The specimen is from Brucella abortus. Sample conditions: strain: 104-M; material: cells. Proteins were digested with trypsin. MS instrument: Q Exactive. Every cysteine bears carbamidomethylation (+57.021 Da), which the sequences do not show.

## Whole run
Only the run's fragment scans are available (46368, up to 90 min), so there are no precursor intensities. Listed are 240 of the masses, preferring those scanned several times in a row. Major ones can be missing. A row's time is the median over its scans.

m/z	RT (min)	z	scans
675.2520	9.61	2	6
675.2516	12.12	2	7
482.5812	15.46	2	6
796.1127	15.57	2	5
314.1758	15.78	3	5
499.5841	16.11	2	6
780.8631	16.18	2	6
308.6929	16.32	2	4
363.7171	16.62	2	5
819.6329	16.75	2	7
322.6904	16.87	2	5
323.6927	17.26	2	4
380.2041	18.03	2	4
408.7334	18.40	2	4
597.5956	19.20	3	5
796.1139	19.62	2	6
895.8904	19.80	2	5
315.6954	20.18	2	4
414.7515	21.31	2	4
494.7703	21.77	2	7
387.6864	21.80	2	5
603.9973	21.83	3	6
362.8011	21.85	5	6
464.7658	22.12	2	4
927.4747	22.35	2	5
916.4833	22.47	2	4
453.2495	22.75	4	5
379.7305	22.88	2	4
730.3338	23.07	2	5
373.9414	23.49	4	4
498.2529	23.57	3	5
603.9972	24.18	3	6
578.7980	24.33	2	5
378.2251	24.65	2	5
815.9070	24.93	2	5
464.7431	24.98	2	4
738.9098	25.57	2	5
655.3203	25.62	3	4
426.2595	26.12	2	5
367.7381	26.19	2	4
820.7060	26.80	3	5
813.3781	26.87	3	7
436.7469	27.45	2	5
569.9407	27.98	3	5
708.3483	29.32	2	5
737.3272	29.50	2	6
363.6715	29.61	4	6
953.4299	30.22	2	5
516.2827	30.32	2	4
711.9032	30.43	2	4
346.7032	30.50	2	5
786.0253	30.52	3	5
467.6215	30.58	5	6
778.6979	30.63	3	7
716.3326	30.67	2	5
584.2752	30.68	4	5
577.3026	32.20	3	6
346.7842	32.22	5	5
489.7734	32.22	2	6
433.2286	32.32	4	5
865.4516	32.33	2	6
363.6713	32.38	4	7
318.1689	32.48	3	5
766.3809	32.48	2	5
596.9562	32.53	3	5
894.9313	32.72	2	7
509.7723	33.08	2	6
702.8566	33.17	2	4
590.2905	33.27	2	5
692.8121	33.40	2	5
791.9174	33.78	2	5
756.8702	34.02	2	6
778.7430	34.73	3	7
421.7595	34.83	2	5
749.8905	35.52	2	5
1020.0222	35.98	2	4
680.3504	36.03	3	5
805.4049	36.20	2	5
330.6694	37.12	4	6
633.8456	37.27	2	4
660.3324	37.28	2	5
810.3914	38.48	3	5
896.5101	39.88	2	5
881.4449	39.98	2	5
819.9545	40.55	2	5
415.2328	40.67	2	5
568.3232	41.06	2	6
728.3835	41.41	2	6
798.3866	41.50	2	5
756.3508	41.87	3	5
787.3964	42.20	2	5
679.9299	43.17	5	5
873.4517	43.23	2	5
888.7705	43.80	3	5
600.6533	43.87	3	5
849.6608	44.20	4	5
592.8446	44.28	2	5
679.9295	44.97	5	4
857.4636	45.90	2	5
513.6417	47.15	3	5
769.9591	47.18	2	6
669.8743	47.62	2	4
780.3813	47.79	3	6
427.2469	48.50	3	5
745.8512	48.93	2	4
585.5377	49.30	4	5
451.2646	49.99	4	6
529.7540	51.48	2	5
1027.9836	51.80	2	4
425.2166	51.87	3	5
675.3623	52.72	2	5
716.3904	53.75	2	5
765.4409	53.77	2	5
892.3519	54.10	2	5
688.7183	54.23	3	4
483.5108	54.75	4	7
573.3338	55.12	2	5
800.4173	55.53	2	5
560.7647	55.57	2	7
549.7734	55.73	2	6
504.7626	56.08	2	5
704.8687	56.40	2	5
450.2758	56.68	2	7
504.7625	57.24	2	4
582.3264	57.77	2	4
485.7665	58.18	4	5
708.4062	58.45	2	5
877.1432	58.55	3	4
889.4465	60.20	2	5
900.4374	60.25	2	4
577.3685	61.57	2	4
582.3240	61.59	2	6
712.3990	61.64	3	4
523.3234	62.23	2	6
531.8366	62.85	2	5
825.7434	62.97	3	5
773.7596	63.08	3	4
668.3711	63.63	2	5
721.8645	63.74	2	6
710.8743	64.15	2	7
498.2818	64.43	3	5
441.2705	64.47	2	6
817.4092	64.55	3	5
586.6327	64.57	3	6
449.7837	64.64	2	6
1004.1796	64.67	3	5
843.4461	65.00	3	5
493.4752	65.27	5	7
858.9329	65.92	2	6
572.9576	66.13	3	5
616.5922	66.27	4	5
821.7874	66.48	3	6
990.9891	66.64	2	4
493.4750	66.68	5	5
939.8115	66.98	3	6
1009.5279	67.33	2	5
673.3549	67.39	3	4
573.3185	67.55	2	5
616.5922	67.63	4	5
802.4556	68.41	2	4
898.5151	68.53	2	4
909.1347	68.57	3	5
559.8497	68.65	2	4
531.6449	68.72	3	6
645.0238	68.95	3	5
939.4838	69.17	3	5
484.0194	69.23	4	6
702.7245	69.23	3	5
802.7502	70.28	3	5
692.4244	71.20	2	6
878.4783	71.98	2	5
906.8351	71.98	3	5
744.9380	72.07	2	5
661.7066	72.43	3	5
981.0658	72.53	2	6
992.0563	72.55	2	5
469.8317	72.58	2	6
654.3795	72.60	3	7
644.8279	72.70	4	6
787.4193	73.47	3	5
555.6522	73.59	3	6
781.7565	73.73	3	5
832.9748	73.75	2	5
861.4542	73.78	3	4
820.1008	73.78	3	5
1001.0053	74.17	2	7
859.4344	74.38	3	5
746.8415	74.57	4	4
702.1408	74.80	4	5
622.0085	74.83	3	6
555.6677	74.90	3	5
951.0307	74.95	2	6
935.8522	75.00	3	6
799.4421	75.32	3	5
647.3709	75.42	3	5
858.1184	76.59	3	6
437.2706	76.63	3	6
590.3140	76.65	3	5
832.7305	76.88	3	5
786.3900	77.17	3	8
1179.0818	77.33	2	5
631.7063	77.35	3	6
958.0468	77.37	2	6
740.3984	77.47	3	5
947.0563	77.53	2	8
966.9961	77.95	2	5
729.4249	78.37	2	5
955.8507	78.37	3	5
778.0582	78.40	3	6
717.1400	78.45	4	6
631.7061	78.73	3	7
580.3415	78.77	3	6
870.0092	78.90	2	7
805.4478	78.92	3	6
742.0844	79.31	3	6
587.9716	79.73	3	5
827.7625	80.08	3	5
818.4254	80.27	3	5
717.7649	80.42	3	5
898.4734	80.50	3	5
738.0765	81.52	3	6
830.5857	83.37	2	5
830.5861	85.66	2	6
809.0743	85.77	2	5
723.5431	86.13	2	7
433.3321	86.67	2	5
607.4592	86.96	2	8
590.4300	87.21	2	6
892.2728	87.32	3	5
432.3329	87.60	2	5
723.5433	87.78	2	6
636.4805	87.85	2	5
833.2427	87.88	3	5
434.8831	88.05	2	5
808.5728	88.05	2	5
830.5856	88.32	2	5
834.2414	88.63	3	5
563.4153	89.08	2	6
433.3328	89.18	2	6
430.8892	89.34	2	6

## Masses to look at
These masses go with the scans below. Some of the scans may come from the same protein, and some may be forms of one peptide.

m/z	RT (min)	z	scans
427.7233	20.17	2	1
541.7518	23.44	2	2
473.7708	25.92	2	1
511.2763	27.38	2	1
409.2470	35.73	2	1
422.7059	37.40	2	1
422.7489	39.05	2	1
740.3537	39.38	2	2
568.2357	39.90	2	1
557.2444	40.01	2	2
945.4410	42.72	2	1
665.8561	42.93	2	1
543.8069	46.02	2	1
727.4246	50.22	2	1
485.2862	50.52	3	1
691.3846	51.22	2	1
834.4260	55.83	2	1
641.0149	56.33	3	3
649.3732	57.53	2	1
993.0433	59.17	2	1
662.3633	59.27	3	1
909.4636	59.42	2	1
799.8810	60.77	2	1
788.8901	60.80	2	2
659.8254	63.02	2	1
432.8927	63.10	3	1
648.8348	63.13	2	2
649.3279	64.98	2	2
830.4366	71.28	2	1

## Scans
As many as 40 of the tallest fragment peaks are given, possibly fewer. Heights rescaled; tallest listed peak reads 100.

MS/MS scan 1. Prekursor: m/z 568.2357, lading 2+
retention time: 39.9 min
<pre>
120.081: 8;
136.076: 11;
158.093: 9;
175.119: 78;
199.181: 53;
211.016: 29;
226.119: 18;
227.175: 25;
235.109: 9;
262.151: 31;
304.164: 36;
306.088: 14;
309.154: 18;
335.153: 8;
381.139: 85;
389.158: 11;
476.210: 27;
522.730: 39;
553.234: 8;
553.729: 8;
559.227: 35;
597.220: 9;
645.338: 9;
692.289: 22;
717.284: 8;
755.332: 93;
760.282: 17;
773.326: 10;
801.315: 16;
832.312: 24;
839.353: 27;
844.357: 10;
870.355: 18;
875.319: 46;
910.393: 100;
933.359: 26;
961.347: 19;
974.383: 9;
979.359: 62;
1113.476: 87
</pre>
Peaks accounted for: no assignments
Best candidate: no confident match

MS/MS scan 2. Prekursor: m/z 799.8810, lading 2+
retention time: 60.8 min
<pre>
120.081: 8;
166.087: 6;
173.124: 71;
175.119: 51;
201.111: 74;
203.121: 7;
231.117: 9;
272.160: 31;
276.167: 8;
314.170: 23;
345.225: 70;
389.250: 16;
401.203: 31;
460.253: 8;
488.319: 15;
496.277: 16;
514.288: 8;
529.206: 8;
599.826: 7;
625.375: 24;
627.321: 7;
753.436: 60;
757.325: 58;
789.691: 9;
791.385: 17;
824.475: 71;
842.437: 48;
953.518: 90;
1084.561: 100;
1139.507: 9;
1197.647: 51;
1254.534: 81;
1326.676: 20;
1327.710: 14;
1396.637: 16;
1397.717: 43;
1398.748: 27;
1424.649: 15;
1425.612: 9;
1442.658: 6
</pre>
Peaks accounted for: imm(F) = 120.081, y_1 = 175.119, a_2 = 203.121, b_2 = 231.117, y_3 = 345.225, y_4 = 460.253, b_4 = 529.206, b_6 = 757.325, y_8 = 842.437, b_10 = 1139.507, b_11 = 1254.534, a_13 = 1396.637, b_13 = 1424.649
Best candidate: VMFELDGVPEDVAR plus a sodium ion in place of a proton (+21.982 Da), site not determined
Confidence in the match: 0.35

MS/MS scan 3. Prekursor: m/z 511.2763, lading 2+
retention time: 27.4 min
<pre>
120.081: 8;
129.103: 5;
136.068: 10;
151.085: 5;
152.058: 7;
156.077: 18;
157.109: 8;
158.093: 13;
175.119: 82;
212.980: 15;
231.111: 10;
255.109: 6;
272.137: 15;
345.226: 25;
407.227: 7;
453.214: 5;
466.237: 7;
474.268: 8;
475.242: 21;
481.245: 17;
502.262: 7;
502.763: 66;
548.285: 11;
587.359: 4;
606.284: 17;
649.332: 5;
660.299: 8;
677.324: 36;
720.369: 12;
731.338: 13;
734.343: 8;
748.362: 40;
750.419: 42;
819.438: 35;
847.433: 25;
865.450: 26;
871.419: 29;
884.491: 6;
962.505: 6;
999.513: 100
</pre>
Peaks accounted for: y_1-H2O = 157.109, y_1-NH3 = 158.093, y_1 = 175.119, b_2-NH3 = 255.109, b_2 = 272.137, y_3 = 345.226, y_4 = 474.268, parent-NH3²⁺ = 502.763, b_4 = 548.285, y_5 = 587.359, a_5 = 649.332, b_5-NH3 = 660.299, b_5 = 677.324, a_6 = 720.369, b_6-NH3 = 731.338, b_6 = 748.362, y_6 = 750.419, a_7 = 819.438, b_7 = 847.433, y_7 = 865.450
Best candidate: RDYIEAVR
Confidence in the match: 0.99

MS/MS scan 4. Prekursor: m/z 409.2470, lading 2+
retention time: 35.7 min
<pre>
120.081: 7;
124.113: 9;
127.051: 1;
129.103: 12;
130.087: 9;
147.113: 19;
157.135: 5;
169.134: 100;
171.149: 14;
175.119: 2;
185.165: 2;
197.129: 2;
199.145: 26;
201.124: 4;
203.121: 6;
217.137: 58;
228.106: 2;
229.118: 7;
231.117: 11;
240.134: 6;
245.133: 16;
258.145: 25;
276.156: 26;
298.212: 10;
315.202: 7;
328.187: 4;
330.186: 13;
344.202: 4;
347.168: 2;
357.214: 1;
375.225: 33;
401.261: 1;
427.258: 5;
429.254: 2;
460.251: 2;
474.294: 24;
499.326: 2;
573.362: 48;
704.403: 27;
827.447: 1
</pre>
Peaks accounted for: y_1-H2O = 129.103, y_1-NH3 = 130.087, y_1 = 147.113, VV-CO internal = 171.149, VV internal = 199.145, VE-CO internal = 201.124, MV-CO internal = 203.121, a_2 = 217.137, VE internal = 229.118, MV internal = 231.117, b_2 = 245.133, y_2-H2O = 258.145, y_2 = 276.156, VVV internal = 298.212, VVE internal = 328.187, MVV internal = 330.186, b_3 = 344.202, y_3-H2O = 357.214, y_3 = 375.225, VVVE internal = 427.258, MVVV internal = 429.254, y_4 = 474.294, y_5 = 573.362, y_6 = 704.403
Best candidate: LMVVVEK
Confidence in the match: 0.99

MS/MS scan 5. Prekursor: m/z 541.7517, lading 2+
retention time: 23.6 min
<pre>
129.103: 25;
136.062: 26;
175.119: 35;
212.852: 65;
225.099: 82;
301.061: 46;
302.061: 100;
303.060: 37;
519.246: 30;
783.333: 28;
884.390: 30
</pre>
Peaks accounted for: y_1 = 175.119, y_6 = 783.333, y_7 = 884.390
Best candidate: TPTQDAYMR
Confidence in the match: 0.90

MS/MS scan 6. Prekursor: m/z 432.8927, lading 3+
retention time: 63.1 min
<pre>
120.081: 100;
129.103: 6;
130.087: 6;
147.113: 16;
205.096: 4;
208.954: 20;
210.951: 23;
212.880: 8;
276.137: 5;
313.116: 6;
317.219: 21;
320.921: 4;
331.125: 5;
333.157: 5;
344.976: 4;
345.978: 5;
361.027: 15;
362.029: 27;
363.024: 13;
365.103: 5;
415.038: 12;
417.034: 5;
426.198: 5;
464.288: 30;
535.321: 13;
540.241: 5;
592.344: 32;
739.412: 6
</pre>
Peaks accounted for: imm(F) = 120.081, y_1-H2O = 129.103, y_1-NH3 = 130.087, y_1 = 147.113, FG internal = 205.096, FGA internal = 276.137, b_4-H2O = 313.116, y_3 = 317.219, b_4 = 331.125, GAFG internal = 333.157, b_5-H2O = 426.198, y_4 = 464.288, y_5 = 535.321, b_6-H2O = 540.241, y_6 = 592.344, y_7 = 739.412
Best candidate: GGTDLNFGAFGLK
Confidence in the match: 0.99

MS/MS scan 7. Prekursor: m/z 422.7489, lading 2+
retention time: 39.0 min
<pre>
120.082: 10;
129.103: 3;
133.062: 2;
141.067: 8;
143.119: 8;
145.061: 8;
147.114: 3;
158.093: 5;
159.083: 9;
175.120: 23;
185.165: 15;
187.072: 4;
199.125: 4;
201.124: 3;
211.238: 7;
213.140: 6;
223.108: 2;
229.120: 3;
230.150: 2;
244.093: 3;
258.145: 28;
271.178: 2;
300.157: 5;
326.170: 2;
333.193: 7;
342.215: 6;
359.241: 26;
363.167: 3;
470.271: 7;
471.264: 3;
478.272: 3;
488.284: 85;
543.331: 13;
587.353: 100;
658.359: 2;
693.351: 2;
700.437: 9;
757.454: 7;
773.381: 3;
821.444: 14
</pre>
Peaks accounted for: b_2 = 145.061, y_1-NH3 = 158.093, y_1 = 175.120, VE-CO internal = 201.124, VE internal = 229.120, a_3 = 230.150, b_3 = 258.145, y_2-NH3 = 271.178, VEA internal = 300.157, y_3-NH3 = 342.215, y_3 = 359.241, y_4-H2O = 470.271, y_4 = 488.284, y_5 = 587.353, y_6 = 700.437, y_7 = 757.454
Best candidate: SGLVEALR
Confidence in the match: 0.99

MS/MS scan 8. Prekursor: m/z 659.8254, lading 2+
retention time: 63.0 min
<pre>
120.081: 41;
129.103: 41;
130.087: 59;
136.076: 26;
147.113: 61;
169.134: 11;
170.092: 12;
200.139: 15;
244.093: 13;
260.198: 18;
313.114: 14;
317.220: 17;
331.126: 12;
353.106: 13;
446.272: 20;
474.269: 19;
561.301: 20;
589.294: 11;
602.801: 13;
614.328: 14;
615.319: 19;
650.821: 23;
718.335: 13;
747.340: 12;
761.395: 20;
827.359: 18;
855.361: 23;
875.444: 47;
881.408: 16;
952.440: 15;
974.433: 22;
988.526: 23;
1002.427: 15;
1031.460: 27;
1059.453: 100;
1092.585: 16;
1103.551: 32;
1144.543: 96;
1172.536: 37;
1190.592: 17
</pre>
Peaks accounted for: no assignments
Best candidate: unidentified

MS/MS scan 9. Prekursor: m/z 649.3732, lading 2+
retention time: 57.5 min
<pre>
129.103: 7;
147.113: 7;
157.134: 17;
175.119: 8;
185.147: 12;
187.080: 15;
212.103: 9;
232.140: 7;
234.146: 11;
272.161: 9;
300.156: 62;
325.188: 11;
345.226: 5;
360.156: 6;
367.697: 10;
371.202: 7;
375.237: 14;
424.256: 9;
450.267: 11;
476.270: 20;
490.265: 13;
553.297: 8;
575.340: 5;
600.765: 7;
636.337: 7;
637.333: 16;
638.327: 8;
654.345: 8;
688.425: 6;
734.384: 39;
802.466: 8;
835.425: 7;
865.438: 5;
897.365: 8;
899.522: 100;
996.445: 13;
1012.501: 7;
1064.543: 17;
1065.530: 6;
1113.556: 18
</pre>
Peaks accounted for: y_1-H2O = 129.103, y_1 = 147.113, PN internal = 212.103, a_3 = 272.161, b_3 = 300.156, PNL internal = 325.188, LVPN internal = 424.256, y_8²⁺ = 450.267, y_4 = 476.270, PNLVE internal = 553.297, y_5 = 575.340, PNLVET internal = 654.345, y_6 = 688.425, y_7 = 802.466, y_8 = 899.522
Best candidate: ADLVPNLVETVK
Confidence in the match: 0.99
Likely co-fragmented peptide: DGDTINHSGVLTPFDLSR (3+), giving y_1 = 175.119, y_3 = 375.237, y_4 = 490.265, y_5 = 637.333, y_6 = 734.384, b_10 = 996.445

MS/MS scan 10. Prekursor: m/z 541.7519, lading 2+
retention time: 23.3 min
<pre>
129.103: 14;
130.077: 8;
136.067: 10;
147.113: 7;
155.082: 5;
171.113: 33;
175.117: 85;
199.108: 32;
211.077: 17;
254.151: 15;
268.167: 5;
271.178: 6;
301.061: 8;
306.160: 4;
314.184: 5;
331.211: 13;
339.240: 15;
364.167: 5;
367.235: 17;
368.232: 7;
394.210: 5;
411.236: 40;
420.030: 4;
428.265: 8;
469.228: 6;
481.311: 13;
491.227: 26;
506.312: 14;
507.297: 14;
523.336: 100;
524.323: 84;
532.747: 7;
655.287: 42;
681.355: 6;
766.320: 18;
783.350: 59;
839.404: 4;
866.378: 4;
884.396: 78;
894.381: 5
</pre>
Same precursor as scan 5 and at about the same time. The peaks in common include scan 5's y_1, y_6 and y_7.
Peaks accounted for: a_2 = 171.113, y_1 = 175.117, b_2 = 199.108, y_2 = 306.160, y_3 = 469.228, y_8²⁺ = 491.227, parent-H2O²⁺ = 532.747, y_5 = 655.287, y_6-NH3 = 766.320, y_6 = 783.350, y_7-H2O = 866.378, y_7 = 884.396
Best candidate: TPTQDAYMR
Confidence in the match: 0.99

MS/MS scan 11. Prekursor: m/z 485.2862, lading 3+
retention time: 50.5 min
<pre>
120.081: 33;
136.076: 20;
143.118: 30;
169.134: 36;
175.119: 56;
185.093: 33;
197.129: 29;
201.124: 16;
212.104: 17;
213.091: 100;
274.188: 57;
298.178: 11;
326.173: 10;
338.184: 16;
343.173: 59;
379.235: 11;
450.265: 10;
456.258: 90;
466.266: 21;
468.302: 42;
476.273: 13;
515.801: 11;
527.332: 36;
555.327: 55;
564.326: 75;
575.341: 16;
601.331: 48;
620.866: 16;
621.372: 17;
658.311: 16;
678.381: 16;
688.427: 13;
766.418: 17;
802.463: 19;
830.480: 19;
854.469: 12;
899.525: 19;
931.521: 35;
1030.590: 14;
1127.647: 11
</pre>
Compared with scan 9, this peptide measures about 156.10 Da heavier. Shared peaks include that scan's y_4, y_5, y_6, y_7, y_8 and y_8²⁺. Moved by the same mass: scan 9's b_3 to 456.258 (b_4 here).
Peaks accounted for: b_3 = 343.173, y_8²⁺ = 450.265, b_4 = 456.258, y_4 = 476.273, a_5 = 527.332, b_5 = 555.327, y_5 = 575.341, y_6 = 688.427, b_7 = 766.418, y_7 = 802.463, y_8 = 899.525
Best candidate: RADLVPNLVETVK
Confidence in the match: 0.99

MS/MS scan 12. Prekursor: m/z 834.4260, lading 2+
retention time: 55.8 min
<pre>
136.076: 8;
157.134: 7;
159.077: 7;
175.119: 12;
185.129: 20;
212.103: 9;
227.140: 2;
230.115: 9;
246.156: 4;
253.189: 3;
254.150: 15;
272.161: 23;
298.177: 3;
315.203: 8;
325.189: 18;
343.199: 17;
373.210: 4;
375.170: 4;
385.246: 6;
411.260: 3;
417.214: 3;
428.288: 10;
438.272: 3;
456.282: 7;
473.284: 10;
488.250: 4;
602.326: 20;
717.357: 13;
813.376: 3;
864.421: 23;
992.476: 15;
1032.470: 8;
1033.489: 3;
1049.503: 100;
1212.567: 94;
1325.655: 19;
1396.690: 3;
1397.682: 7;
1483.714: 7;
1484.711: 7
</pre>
Peaks accounted for: imm(Y) = 136.076, a_2 = 157.134, AS internal = 159.077, y_1 = 175.119, b_2 = 185.129, ASA-H2O internal = 212.103, ASA internal = 230.115, y_2 = 246.156, b_3-H2O = 254.150, b_3 = 272.161, a_4 = 315.203, b_4-H2O = 325.189, b_4 = 343.199, a_5 = 428.288, b_5-H2O = 438.272, b_5 = 456.282, y_4 = 473.284, y_5 = 602.326, y_6 = 717.357, y_7 = 864.421, y_8 = 992.476, y_9-NH3 = 1032.470, y_9 = 1049.503, y_10 = 1212.567, y_11 = 1325.655, y_12 = 1396.690, y_13 = 1483.714, y_13+i = 1484.711
Best candidate: LASALYGQFDENLAR
Confidence in the match: 0.99

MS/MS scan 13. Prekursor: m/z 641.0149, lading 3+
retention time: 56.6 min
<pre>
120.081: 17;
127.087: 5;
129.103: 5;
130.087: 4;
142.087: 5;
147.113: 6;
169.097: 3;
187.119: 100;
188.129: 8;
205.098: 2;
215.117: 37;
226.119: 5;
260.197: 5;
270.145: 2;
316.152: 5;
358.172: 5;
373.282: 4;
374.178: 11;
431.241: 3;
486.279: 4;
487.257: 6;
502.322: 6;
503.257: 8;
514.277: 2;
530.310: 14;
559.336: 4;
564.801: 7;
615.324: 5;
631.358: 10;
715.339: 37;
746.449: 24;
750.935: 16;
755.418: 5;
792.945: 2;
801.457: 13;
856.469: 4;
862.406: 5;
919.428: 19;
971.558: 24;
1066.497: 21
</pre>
Peaks accounted for: no assignments
Best candidate: unidentified

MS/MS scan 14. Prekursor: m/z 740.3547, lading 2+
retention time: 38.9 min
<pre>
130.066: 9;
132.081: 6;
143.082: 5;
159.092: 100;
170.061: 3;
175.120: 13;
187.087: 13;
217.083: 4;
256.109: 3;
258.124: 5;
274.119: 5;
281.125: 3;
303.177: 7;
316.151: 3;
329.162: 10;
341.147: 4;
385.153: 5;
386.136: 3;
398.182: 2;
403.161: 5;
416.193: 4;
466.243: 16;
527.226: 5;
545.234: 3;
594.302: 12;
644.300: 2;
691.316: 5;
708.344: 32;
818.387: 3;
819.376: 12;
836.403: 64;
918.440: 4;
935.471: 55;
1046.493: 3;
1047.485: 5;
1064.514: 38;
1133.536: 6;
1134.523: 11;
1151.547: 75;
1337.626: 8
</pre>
Peaks accounted for: b_2 = 143.082, imm(W) = 159.092, y_1 = 175.120, SE internal = 217.083, WS-H2O internal = 256.109, AW internal = 258.124, WS internal = 274.119, y_2 = 303.177, SEV internal = 316.151, b_3 = 329.162, WSE-H2O internal = 385.153, b_4-H2O = 398.182, WSE internal = 403.161, b_4 = 416.193, y_3 = 466.243, b_5-H2O = 527.226, b_5 = 545.234, y_4 = 594.302, b_6 = 644.300, y_5-NH3 = 691.316, y_5 = 708.344, y_6-NH3 = 819.376, y_6 = 836.403, y_7-NH3 = 918.440, y_7 = 935.471, y_8-H2O = 1046.493, y_8-NH3 = 1047.485, y_8 = 1064.514, y_9-H2O = 1133.536, y_9-NH3 = 1134.523, y_9 = 1151.547, y_10 = 1337.626
Best candidate: AAWSEVQNQYQR
Confidence in the match: 0.99

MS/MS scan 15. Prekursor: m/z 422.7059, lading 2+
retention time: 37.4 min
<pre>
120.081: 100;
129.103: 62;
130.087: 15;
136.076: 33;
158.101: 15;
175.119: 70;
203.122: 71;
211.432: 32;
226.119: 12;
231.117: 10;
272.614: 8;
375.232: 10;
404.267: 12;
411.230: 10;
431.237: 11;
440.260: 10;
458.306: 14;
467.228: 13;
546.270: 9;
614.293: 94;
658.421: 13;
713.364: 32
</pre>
Peaks accounted for: no assignments
Best candidate: no reliable match

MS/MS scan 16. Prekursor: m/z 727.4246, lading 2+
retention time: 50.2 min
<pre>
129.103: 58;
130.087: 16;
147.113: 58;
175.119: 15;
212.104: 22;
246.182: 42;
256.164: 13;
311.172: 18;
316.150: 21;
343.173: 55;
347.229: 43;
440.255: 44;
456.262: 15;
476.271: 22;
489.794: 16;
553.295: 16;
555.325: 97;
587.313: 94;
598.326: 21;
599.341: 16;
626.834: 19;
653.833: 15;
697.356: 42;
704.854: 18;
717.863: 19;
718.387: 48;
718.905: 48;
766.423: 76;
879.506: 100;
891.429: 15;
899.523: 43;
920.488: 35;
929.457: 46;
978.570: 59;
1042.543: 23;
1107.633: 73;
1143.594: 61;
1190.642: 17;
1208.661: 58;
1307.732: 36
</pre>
The same neutral mass as scan 11, in a different charge state and at about the same time. Shared peaks include that scan's b_3, b_4, b_5, b_7, y_4 and y_8.
Peaks accounted for: y_1-H2O = 129.103, y_1-NH3 = 130.087, y_1 = 147.113, PN internal = 212.104, y_2 = 246.182, VPN internal = 311.172, b_3 = 343.173, y_3 = 347.229, b_8²⁺ = 440.255, b_4 = 456.262, y_4 = 476.271, b_9²⁺ = 489.794, PNLVE internal = 553.295, b_5 = 555.325, parent-NH3²⁺ = 718.905, b_7 = 766.423, b_8 = 879.506, y_8 = 899.523, b_9 = 978.570, b_10 = 1107.633, b_11-H2O = 1190.642, b_11 = 1208.661, b_12 = 1307.732
Best candidate: RADLVPNLVETVK
Confidence in the match: 0.99

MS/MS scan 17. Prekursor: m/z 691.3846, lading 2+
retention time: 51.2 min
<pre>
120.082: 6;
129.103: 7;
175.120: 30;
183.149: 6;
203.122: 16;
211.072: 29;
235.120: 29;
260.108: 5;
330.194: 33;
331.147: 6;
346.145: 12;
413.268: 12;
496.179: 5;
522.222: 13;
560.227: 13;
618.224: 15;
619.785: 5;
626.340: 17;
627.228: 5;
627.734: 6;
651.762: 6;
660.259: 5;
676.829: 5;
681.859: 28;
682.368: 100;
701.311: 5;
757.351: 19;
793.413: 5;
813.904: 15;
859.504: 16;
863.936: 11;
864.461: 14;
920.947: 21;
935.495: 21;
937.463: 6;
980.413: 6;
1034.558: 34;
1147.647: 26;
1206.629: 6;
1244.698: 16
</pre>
Peaks accounted for: y_1 = 175.120, b_2 = 235.120, b_3-H2O = 330.194, parent-H2O²⁺ = 682.368, y_7 = 793.413, y_8 = 864.461, y_9 = 935.495, y_10 = 1034.558, y_11 = 1147.647, y_12 = 1244.698
Best candidate: HPLVAAIVGAYDR
Confidence in the match: 0.99

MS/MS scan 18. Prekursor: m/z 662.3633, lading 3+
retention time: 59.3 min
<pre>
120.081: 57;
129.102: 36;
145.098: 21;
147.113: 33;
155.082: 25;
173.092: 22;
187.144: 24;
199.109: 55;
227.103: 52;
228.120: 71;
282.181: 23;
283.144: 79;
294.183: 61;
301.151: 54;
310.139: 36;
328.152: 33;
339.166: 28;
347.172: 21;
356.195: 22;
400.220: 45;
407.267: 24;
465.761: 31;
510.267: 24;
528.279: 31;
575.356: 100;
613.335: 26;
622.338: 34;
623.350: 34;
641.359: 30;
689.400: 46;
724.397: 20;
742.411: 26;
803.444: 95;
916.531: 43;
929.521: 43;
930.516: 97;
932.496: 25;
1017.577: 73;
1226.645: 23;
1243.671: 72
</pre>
Peaks accounted for: imm(F) = 120.081, y_1-H2O = 129.102, a_2 = 145.098, y_1 = 147.113, b_2-H2O = 155.082, b_2 = 173.092, TP internal = 199.109, PE internal = 227.103, PAL internal = 282.181, b_3-H2O = 283.144, y_2 = 294.183, b_3 = 301.151, TPE-H2O internal = 310.139, TPE internal = 328.152, QVQ internal = 356.195, b_4 = 400.220, y_3 = 407.267, b_5-H2O = 510.267, b_5 = 528.279, y_5 = 575.356, y_11-H2O²⁺ = 613.335, y_11²⁺ = 622.338, b_6-H2O = 623.350, b_6 = 641.359, y_6 = 689.400, b_7-H2O = 724.397, b_7 = 742.411, y_7 = 803.444, y_8 = 916.531, y_9 = 1017.577, y_11-NH3 = 1226.645, y_11 = 1243.671
Best candidate: ATQVQITPETLNNPALFK
Confidence in the match: 0.99

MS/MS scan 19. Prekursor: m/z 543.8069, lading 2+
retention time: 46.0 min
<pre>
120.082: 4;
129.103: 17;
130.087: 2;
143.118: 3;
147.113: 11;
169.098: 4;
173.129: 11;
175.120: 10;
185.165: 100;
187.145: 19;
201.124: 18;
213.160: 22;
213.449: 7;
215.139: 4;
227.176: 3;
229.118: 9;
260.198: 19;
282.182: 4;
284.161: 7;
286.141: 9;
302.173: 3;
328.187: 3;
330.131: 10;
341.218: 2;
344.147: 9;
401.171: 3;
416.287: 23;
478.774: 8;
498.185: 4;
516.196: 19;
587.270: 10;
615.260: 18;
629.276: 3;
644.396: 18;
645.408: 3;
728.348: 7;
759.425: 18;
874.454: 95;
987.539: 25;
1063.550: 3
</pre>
Peaks accounted for: y_1-H2O = 129.103, y_1-NH3 = 130.087, y_1 = 147.113, a_2 = 185.165, LD-CO internal = 201.124, b_2 = 213.160, LD internal = 229.118, y_2 = 260.198, VEG internal = 286.141, b_3 = 328.187, DDV internal = 330.131, LDD internal = 344.147, DVEG internal = 401.171, y_4 = 416.287, y_6 = 644.396, b_7 = 728.348, y_7 = 759.425, y_8 = 874.454, y_9 = 987.539
Best candidate: VLDDVEGVIK
Confidence in the match: 0.99

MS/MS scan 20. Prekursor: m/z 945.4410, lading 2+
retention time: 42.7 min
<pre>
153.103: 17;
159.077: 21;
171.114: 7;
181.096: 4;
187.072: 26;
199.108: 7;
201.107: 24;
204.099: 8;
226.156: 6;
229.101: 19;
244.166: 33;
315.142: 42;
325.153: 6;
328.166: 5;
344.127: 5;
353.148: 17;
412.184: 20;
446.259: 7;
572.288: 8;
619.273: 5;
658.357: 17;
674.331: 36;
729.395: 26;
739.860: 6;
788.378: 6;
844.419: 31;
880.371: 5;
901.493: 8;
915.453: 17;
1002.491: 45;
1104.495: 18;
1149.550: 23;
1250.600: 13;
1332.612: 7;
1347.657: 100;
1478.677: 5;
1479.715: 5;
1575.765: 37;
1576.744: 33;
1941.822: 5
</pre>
Peaks accounted for: a_2 = 159.077, PT-CO internal = 171.114, PT-H2O internal = 181.096, b_2 = 187.072, PT internal = 199.108, PM-CO internal = 201.107, y_2-H2O = 226.156, PM internal = 229.101, y_2 = 244.166, b_4 = 412.184, PTFSAD internal = 619.273, y_7 = 658.357, y_14²⁺ = 674.331, y_8 = 729.395, y_15²⁺ = 739.860, y_16²⁺ = 788.378, y_9 = 844.419, y_10 = 915.453, y_11 = 1002.491, y_12 = 1149.550, y_13 = 1250.600, y_14 = 1347.657, y_15 = 1478.677, y_16 = 1575.765
Best candidate: DAQPMPTFSADAGSQAAPK
Confidence in the match: 0.99

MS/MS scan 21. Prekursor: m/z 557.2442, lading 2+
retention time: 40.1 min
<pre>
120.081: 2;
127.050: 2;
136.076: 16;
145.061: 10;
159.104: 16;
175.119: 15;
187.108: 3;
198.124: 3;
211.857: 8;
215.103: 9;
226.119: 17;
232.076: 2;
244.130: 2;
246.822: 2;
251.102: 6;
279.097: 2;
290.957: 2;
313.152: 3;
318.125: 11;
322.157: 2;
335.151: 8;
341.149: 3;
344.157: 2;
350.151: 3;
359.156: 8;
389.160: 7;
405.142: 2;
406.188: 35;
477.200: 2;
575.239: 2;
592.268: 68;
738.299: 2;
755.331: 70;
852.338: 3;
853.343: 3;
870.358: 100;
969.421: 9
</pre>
Peaks accounted for: b_2-H2O = 127.050, imm(Y) = 136.076, b_2 = 145.061, y_1 = 175.119, SV internal = 187.108, VD internal = 215.103, b_3-H2O = 226.119, AC internal = 232.076, b_3 = 244.130, DY-CO internal = 251.102, DY internal = 279.097, y_2-NH3 = 318.125, YW-CO internal = 322.157, y_2 = 335.151, b_4-H2O = 341.149, YW internal = 350.151, b_4 = 359.156, y_3-NH3 = 389.160, y_3 = 406.188, y_4-NH3 = 575.239, y_4 = 592.268, y_5-NH3 = 738.299, y_5 = 755.331, y_6 = 870.358, y_7 = 969.421
Best candidate: GSVDYWACR
Confidence in the match: 0.99

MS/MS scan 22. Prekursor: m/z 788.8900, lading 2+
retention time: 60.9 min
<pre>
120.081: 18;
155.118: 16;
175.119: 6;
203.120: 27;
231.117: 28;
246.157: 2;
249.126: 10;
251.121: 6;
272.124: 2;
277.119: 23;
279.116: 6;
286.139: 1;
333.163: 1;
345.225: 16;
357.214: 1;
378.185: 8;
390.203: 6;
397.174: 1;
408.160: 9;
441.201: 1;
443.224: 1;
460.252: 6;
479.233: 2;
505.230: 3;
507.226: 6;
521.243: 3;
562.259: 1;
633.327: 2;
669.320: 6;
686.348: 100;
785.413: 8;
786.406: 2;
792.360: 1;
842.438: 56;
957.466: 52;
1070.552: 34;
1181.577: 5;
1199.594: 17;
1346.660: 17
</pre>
Peaks accounted for: imm(F) = 120.081, y_1 = 175.119, a_2 = 203.120, b_2 = 231.117, y_2 = 246.157, FE-CO internal = 249.126, MF-CO internal = 251.121, DGV internal = 272.124, FE internal = 277.119, MF internal = 279.116, LDG internal = 286.139, y_3 = 345.225, b_3 = 378.185, FEL internal = 390.203, MFE internal = 408.160, VPED internal = 441.201, y_4-NH3 = 443.224, y_4 = 460.252, y_9²⁺ = 479.233, FELD internal = 505.230, b_4 = 507.226, MFEL internal = 521.243, y_6-NH3 = 669.320, y_6 = 686.348, y_7 = 785.413, b_7 = 792.360, y_8 = 842.438, y_9 = 957.466, y_10 = 1070.552, y_11-H2O = 1181.577, y_11 = 1199.594, y_12 = 1346.660
Best candidate: VMFELDGVPEDVAR
Confidence in the match: 0.99

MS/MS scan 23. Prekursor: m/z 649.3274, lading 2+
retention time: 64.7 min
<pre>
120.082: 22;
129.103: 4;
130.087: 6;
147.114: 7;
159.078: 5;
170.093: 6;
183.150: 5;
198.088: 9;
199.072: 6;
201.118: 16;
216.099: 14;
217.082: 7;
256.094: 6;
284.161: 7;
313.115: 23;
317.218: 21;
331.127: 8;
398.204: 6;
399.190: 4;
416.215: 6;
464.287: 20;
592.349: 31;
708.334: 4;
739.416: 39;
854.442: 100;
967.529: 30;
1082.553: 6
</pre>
Relative to scan 6, the neutral mass is about 0.98 Da heavier. The peaks in common include scan 6's b_4, y_1, y_3, y_4, y_6 and y_7.
Peaks accounted for: imm(F) = 120.082, y_1-H2O = 129.103, y_1-NH3 = 130.087, y_1 = 147.114, GT internal = 159.078, b_3-H2O = 198.088, TD-H2O internal = 199.072, b_3 = 216.099, TD internal = 217.082, b_4-H2O = 313.115, y_3 = 317.218, b_4 = 331.127, y_4 = 464.287, y_6 = 592.349, y_7 = 739.416, y_8 = 854.442, y_9 = 967.529, y_10 = 1082.553
Best candidate: GGTDLN(+0.98)FGAFGLK
Confidence in the match: 0.99

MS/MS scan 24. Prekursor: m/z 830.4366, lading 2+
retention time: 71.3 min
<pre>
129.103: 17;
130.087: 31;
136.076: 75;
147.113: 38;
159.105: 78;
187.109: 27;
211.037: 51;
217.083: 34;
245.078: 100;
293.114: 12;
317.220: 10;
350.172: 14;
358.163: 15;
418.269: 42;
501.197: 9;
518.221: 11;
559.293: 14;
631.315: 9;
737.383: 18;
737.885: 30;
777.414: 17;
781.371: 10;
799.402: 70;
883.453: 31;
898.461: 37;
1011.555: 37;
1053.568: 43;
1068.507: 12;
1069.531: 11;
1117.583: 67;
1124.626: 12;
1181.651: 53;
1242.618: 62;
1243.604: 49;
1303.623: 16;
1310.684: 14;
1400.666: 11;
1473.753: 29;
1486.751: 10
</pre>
Peaks accounted for: no assignments
Best candidate: unknown

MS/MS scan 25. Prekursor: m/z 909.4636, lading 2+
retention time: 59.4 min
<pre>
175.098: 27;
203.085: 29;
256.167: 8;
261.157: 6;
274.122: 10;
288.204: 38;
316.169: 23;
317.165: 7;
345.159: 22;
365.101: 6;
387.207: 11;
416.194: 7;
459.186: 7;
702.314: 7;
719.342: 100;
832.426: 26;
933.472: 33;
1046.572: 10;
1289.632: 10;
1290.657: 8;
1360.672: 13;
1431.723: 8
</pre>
Peaks accounted for: b_2 = 203.085, AIA internal = 256.167, y_2 = 261.157, b_3 = 316.169, b_4 = 387.207, y_6-NH3 = 702.314, y_6 = 719.342, y_7 = 832.426, y_8 = 933.472, y_9 = 1046.572, y_11 = 1289.632, y_12 = 1360.672, y_13 = 1431.723
Best candidate: MAIAAADQLTLPTMENK
Confidence in the match: 0.99

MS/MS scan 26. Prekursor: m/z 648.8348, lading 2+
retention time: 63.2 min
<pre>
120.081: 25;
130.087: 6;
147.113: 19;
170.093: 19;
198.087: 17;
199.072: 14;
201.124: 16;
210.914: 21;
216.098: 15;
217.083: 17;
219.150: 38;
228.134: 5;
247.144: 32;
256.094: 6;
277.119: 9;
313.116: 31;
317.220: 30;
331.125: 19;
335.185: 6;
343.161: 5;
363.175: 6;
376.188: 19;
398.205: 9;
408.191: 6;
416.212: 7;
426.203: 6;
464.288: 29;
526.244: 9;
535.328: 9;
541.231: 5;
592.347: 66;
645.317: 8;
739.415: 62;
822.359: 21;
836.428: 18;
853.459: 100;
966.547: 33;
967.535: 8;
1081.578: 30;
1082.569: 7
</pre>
The same neutral mass as scan 6, in a different charge state and at about the same time. The peaks in common include scan 6's b_4, y_1, y_3, y_4, y_5, y_6 and y_7.
Peaks accounted for: imm(F) = 120.081, y_1-NH3 = 130.087, y_1 = 147.113, b_3-H2O = 198.087, TD-H2O internal = 199.072, b_3 = 216.098, TD internal = 217.083, LN internal = 228.134, b_4-H2O = 313.116, y_3 = 317.220, b_4 = 331.125, DLN internal = 343.161, b_5-H2O = 426.203, y_4 = 464.288, y_5 = 535.328, b_6-NH3 = 541.231, y_6 = 592.347, y_7 = 739.415, y_8-NH3 = 836.428, y_8 = 853.459, y_9 = 966.547, y_10 = 1081.578
Best candidate: GGTDLNFGAFGLK
Confidence in the match: 0.99

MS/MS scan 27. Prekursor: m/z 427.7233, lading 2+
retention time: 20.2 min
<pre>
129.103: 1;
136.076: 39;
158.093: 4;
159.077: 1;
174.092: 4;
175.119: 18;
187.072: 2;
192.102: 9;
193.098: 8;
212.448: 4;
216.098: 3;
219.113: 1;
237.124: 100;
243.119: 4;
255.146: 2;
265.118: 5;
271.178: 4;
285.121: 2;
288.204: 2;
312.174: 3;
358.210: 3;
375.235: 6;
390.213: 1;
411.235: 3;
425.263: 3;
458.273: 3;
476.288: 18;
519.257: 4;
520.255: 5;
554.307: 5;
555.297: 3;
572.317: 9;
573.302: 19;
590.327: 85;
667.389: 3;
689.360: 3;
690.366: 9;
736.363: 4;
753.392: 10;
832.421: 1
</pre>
Peaks accounted for: imm(Y) = 136.076, y_1-NH3 = 158.093, y_1 = 175.119, NT internal = 216.098, a_2 = 237.124, b_2 = 265.118, y_2-NH3 = 271.178, y_2 = 288.204, y_3-NH3 = 358.210, y_3 = 375.235, y_4-H2O = 458.273, y_4 = 476.288, y_5-H2O = 572.317, y_5-NH3 = 573.302, y_5 = 590.327, y_6-NH3 = 736.363, y_6 = 753.392
Best candidate: TYNTSLR
Confidence in the match: 0.99

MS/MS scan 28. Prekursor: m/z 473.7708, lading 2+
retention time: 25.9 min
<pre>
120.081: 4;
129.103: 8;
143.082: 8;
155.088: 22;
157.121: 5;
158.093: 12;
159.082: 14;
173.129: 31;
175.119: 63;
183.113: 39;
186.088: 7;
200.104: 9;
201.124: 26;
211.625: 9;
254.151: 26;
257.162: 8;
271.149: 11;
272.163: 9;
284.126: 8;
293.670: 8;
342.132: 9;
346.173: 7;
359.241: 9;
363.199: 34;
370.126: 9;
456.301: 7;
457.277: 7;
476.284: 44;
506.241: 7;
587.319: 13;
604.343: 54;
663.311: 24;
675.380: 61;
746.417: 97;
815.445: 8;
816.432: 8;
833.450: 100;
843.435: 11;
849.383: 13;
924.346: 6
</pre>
Peaks accounted for: AA internal = 143.082, y_1-NH3 = 158.093, a_2 = 173.129, y_1 = 175.119, b_2-H2O = 183.113, AQ internal = 200.104, b_2 = 201.124, b_3-H2O = 254.151, b_3 = 272.163, y_5-H2O²⁺ = 293.670, y_3-NH3 = 346.173, y_3 = 363.199, y_4 = 476.284, y_5-NH3 = 587.319, y_5 = 604.343, y_6 = 675.380, y_7 = 746.417, y_8-H2O = 815.445, y_8 = 833.450
Best candidate: LSAAQISTR
Confidence in the match: 0.99

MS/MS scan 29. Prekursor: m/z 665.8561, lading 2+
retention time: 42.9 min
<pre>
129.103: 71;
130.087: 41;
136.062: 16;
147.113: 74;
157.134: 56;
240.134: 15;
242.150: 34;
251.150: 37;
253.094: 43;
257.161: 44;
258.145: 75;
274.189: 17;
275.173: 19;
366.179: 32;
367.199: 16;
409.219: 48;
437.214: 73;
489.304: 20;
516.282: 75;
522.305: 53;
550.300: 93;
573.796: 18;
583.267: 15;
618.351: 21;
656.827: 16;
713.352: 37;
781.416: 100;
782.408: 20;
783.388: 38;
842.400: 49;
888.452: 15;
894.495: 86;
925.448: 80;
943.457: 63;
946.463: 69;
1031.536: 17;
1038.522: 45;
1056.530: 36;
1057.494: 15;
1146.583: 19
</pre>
Peaks accounted for: y_1-H2O = 129.103, y_1-NH3 = 130.087, y_1 = 147.113, a_2 = 157.134, LQ internal = 242.150, HL internal = 251.150, DH internal = 253.094, y_2-H2O = 257.161, y_2-NH3 = 258.145, y_2 = 275.173, LDH internal = 366.179, a_4 = 409.219, b_4 = 437.214, y_4 = 489.304, y_8²⁺ = 516.282, a_5 = 522.305, b_5 = 550.300, y_9²⁺ = 573.796, y_5 = 618.351, b_6 = 713.352, y_6 = 781.416, b_7 = 842.400, y_7 = 894.495, b_8-H2O = 925.448, b_8 = 943.457, b_9-H2O = 1038.522, b_9 = 1056.530, y_9 = 1146.583
Best candidate: ALDHLYETLQK
Confidence in the match: 0.99

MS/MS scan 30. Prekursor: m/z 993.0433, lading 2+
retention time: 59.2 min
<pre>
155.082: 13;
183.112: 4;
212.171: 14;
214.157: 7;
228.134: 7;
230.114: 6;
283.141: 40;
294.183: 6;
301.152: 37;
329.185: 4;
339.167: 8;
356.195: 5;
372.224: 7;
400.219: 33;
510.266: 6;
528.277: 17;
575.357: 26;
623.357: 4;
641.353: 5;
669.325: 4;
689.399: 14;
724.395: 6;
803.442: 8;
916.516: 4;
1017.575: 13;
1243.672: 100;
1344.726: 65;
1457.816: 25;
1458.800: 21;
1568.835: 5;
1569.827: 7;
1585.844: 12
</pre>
Same neutral mass as scan 18, in a different charge state and at about the same time. Recurring here: scan 18's b_6, y_2, y_5, y_6, y_7, y_8, y_9 and y_11.
Peaks accounted for: b_2-H2O = 155.082, QV internal = 228.134, TQ internal = 230.114, b_3-H2O = 283.141, y_2 = 294.183, b_3 = 301.152, TQV internal = 329.185, QVQ internal = 356.195, a_4 = 372.224, b_4 = 400.219, b_5-H2O = 510.266, b_5 = 528.277, y_5 = 575.357, b_6-H2O = 623.357, b_6 = 641.353, PETLNN internal = 669.325, y_6 = 689.399, b_7-H2O = 724.395, y_7 = 803.442, y_8 = 916.516, y_9 = 1017.575, y_11 = 1243.672, y_12 = 1344.726, y_13 = 1457.816, y_14-NH3 = 1568.835, y_14-NH3+i = 1569.827, y_14 = 1585.844
Best candidate: ATQVQITPETLNNPALFK
Confidence in the match: 0.99

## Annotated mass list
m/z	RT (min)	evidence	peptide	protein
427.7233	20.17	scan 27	TYNTSLR	lemA
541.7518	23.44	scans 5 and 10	TPTQDAYMR	PhoH-like protein (Q57AB0)
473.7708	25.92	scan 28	LSAAQISTR	PhoH-like protein (Q57AB0)
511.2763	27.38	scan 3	RDYIEAVR	lemA
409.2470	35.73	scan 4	LMVVVEK	lemA
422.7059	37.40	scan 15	unknown	-
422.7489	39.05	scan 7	SGLVEALR	PhoH-like protein (Q57AB0)
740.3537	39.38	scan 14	AAWSEVQNQYQR	lemA
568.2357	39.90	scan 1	unknown	-
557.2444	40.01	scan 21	GSVDYWACR	rplP
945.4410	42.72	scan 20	DAQPMPTFSADAGSQAAPK	lemA
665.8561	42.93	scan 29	ALDHLYETLQK	PhoH-like protein (Q57AB0)
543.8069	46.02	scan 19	VLDDVEGVIK	PhoH-like protein (Q57AB0)
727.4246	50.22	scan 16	RADLVPNLVETVK	lemA
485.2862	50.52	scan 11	RADLVPNLVETVK	lemA
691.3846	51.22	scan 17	HPLVAAIVGAYDR	PhoH-like protein (Q57AB0)
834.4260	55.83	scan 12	LASALYGQFDENLAR	PhoH-like protein (Q57AB0)
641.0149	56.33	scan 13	unknown	-
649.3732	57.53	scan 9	ADLVPNLVETVK	lemA
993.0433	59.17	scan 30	ATQVQITPETLNNPALFK	lemA
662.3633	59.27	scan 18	ATQVQITPETLNNPALFK	lemA
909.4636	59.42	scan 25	MAIAAADQLTLPTMENK	PhoH-like protein (Q57AB0)
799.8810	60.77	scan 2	VMFELDGVPEDVAR with a sodium ion in place of a proton (+21.982 Da) (unlocalised) (only a guess)	rplP, if the peptide is right
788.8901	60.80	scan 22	VMFELDGVPEDVAR	rplP
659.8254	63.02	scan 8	unknown	-
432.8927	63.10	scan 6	GGTDLNFGAFGLK	rplP
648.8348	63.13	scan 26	GGTDLNFGAFGLK	rplP
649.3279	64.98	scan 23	GGTDLN(+0.98)FGAFGLK	rplP
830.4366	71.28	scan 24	unknown	-

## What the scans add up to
- Scans 3, 4, 9, 11, 14, 16, 18, 20, 27 and 30: 8 peptides of LemA hypothetical (lemA, Q57B67). These scans cover residues 45-69, 89-106, 122-128, 157-171 and 185-203 of its 207 residues.
- Scans 5, 7, 10, 12, 17, 19, 25, 28 and 29: 8 peptides of PhoH-like protein (BruAb1_2128, Q57AB0). These scans cover residues 13-27, 58-68, 83-99, 102-110, 118-126, 278-295 and 306-318 of its 327 residues.
- Scans 6, 21, 22, 23 and 26: 3 peptides of Large ribosomal subunit protein uL16 (rplP, P0C0Z3). These scans cover residues 23-35, 88-96 and 102-115 of its 137 residues. Scan 2 may belong here too.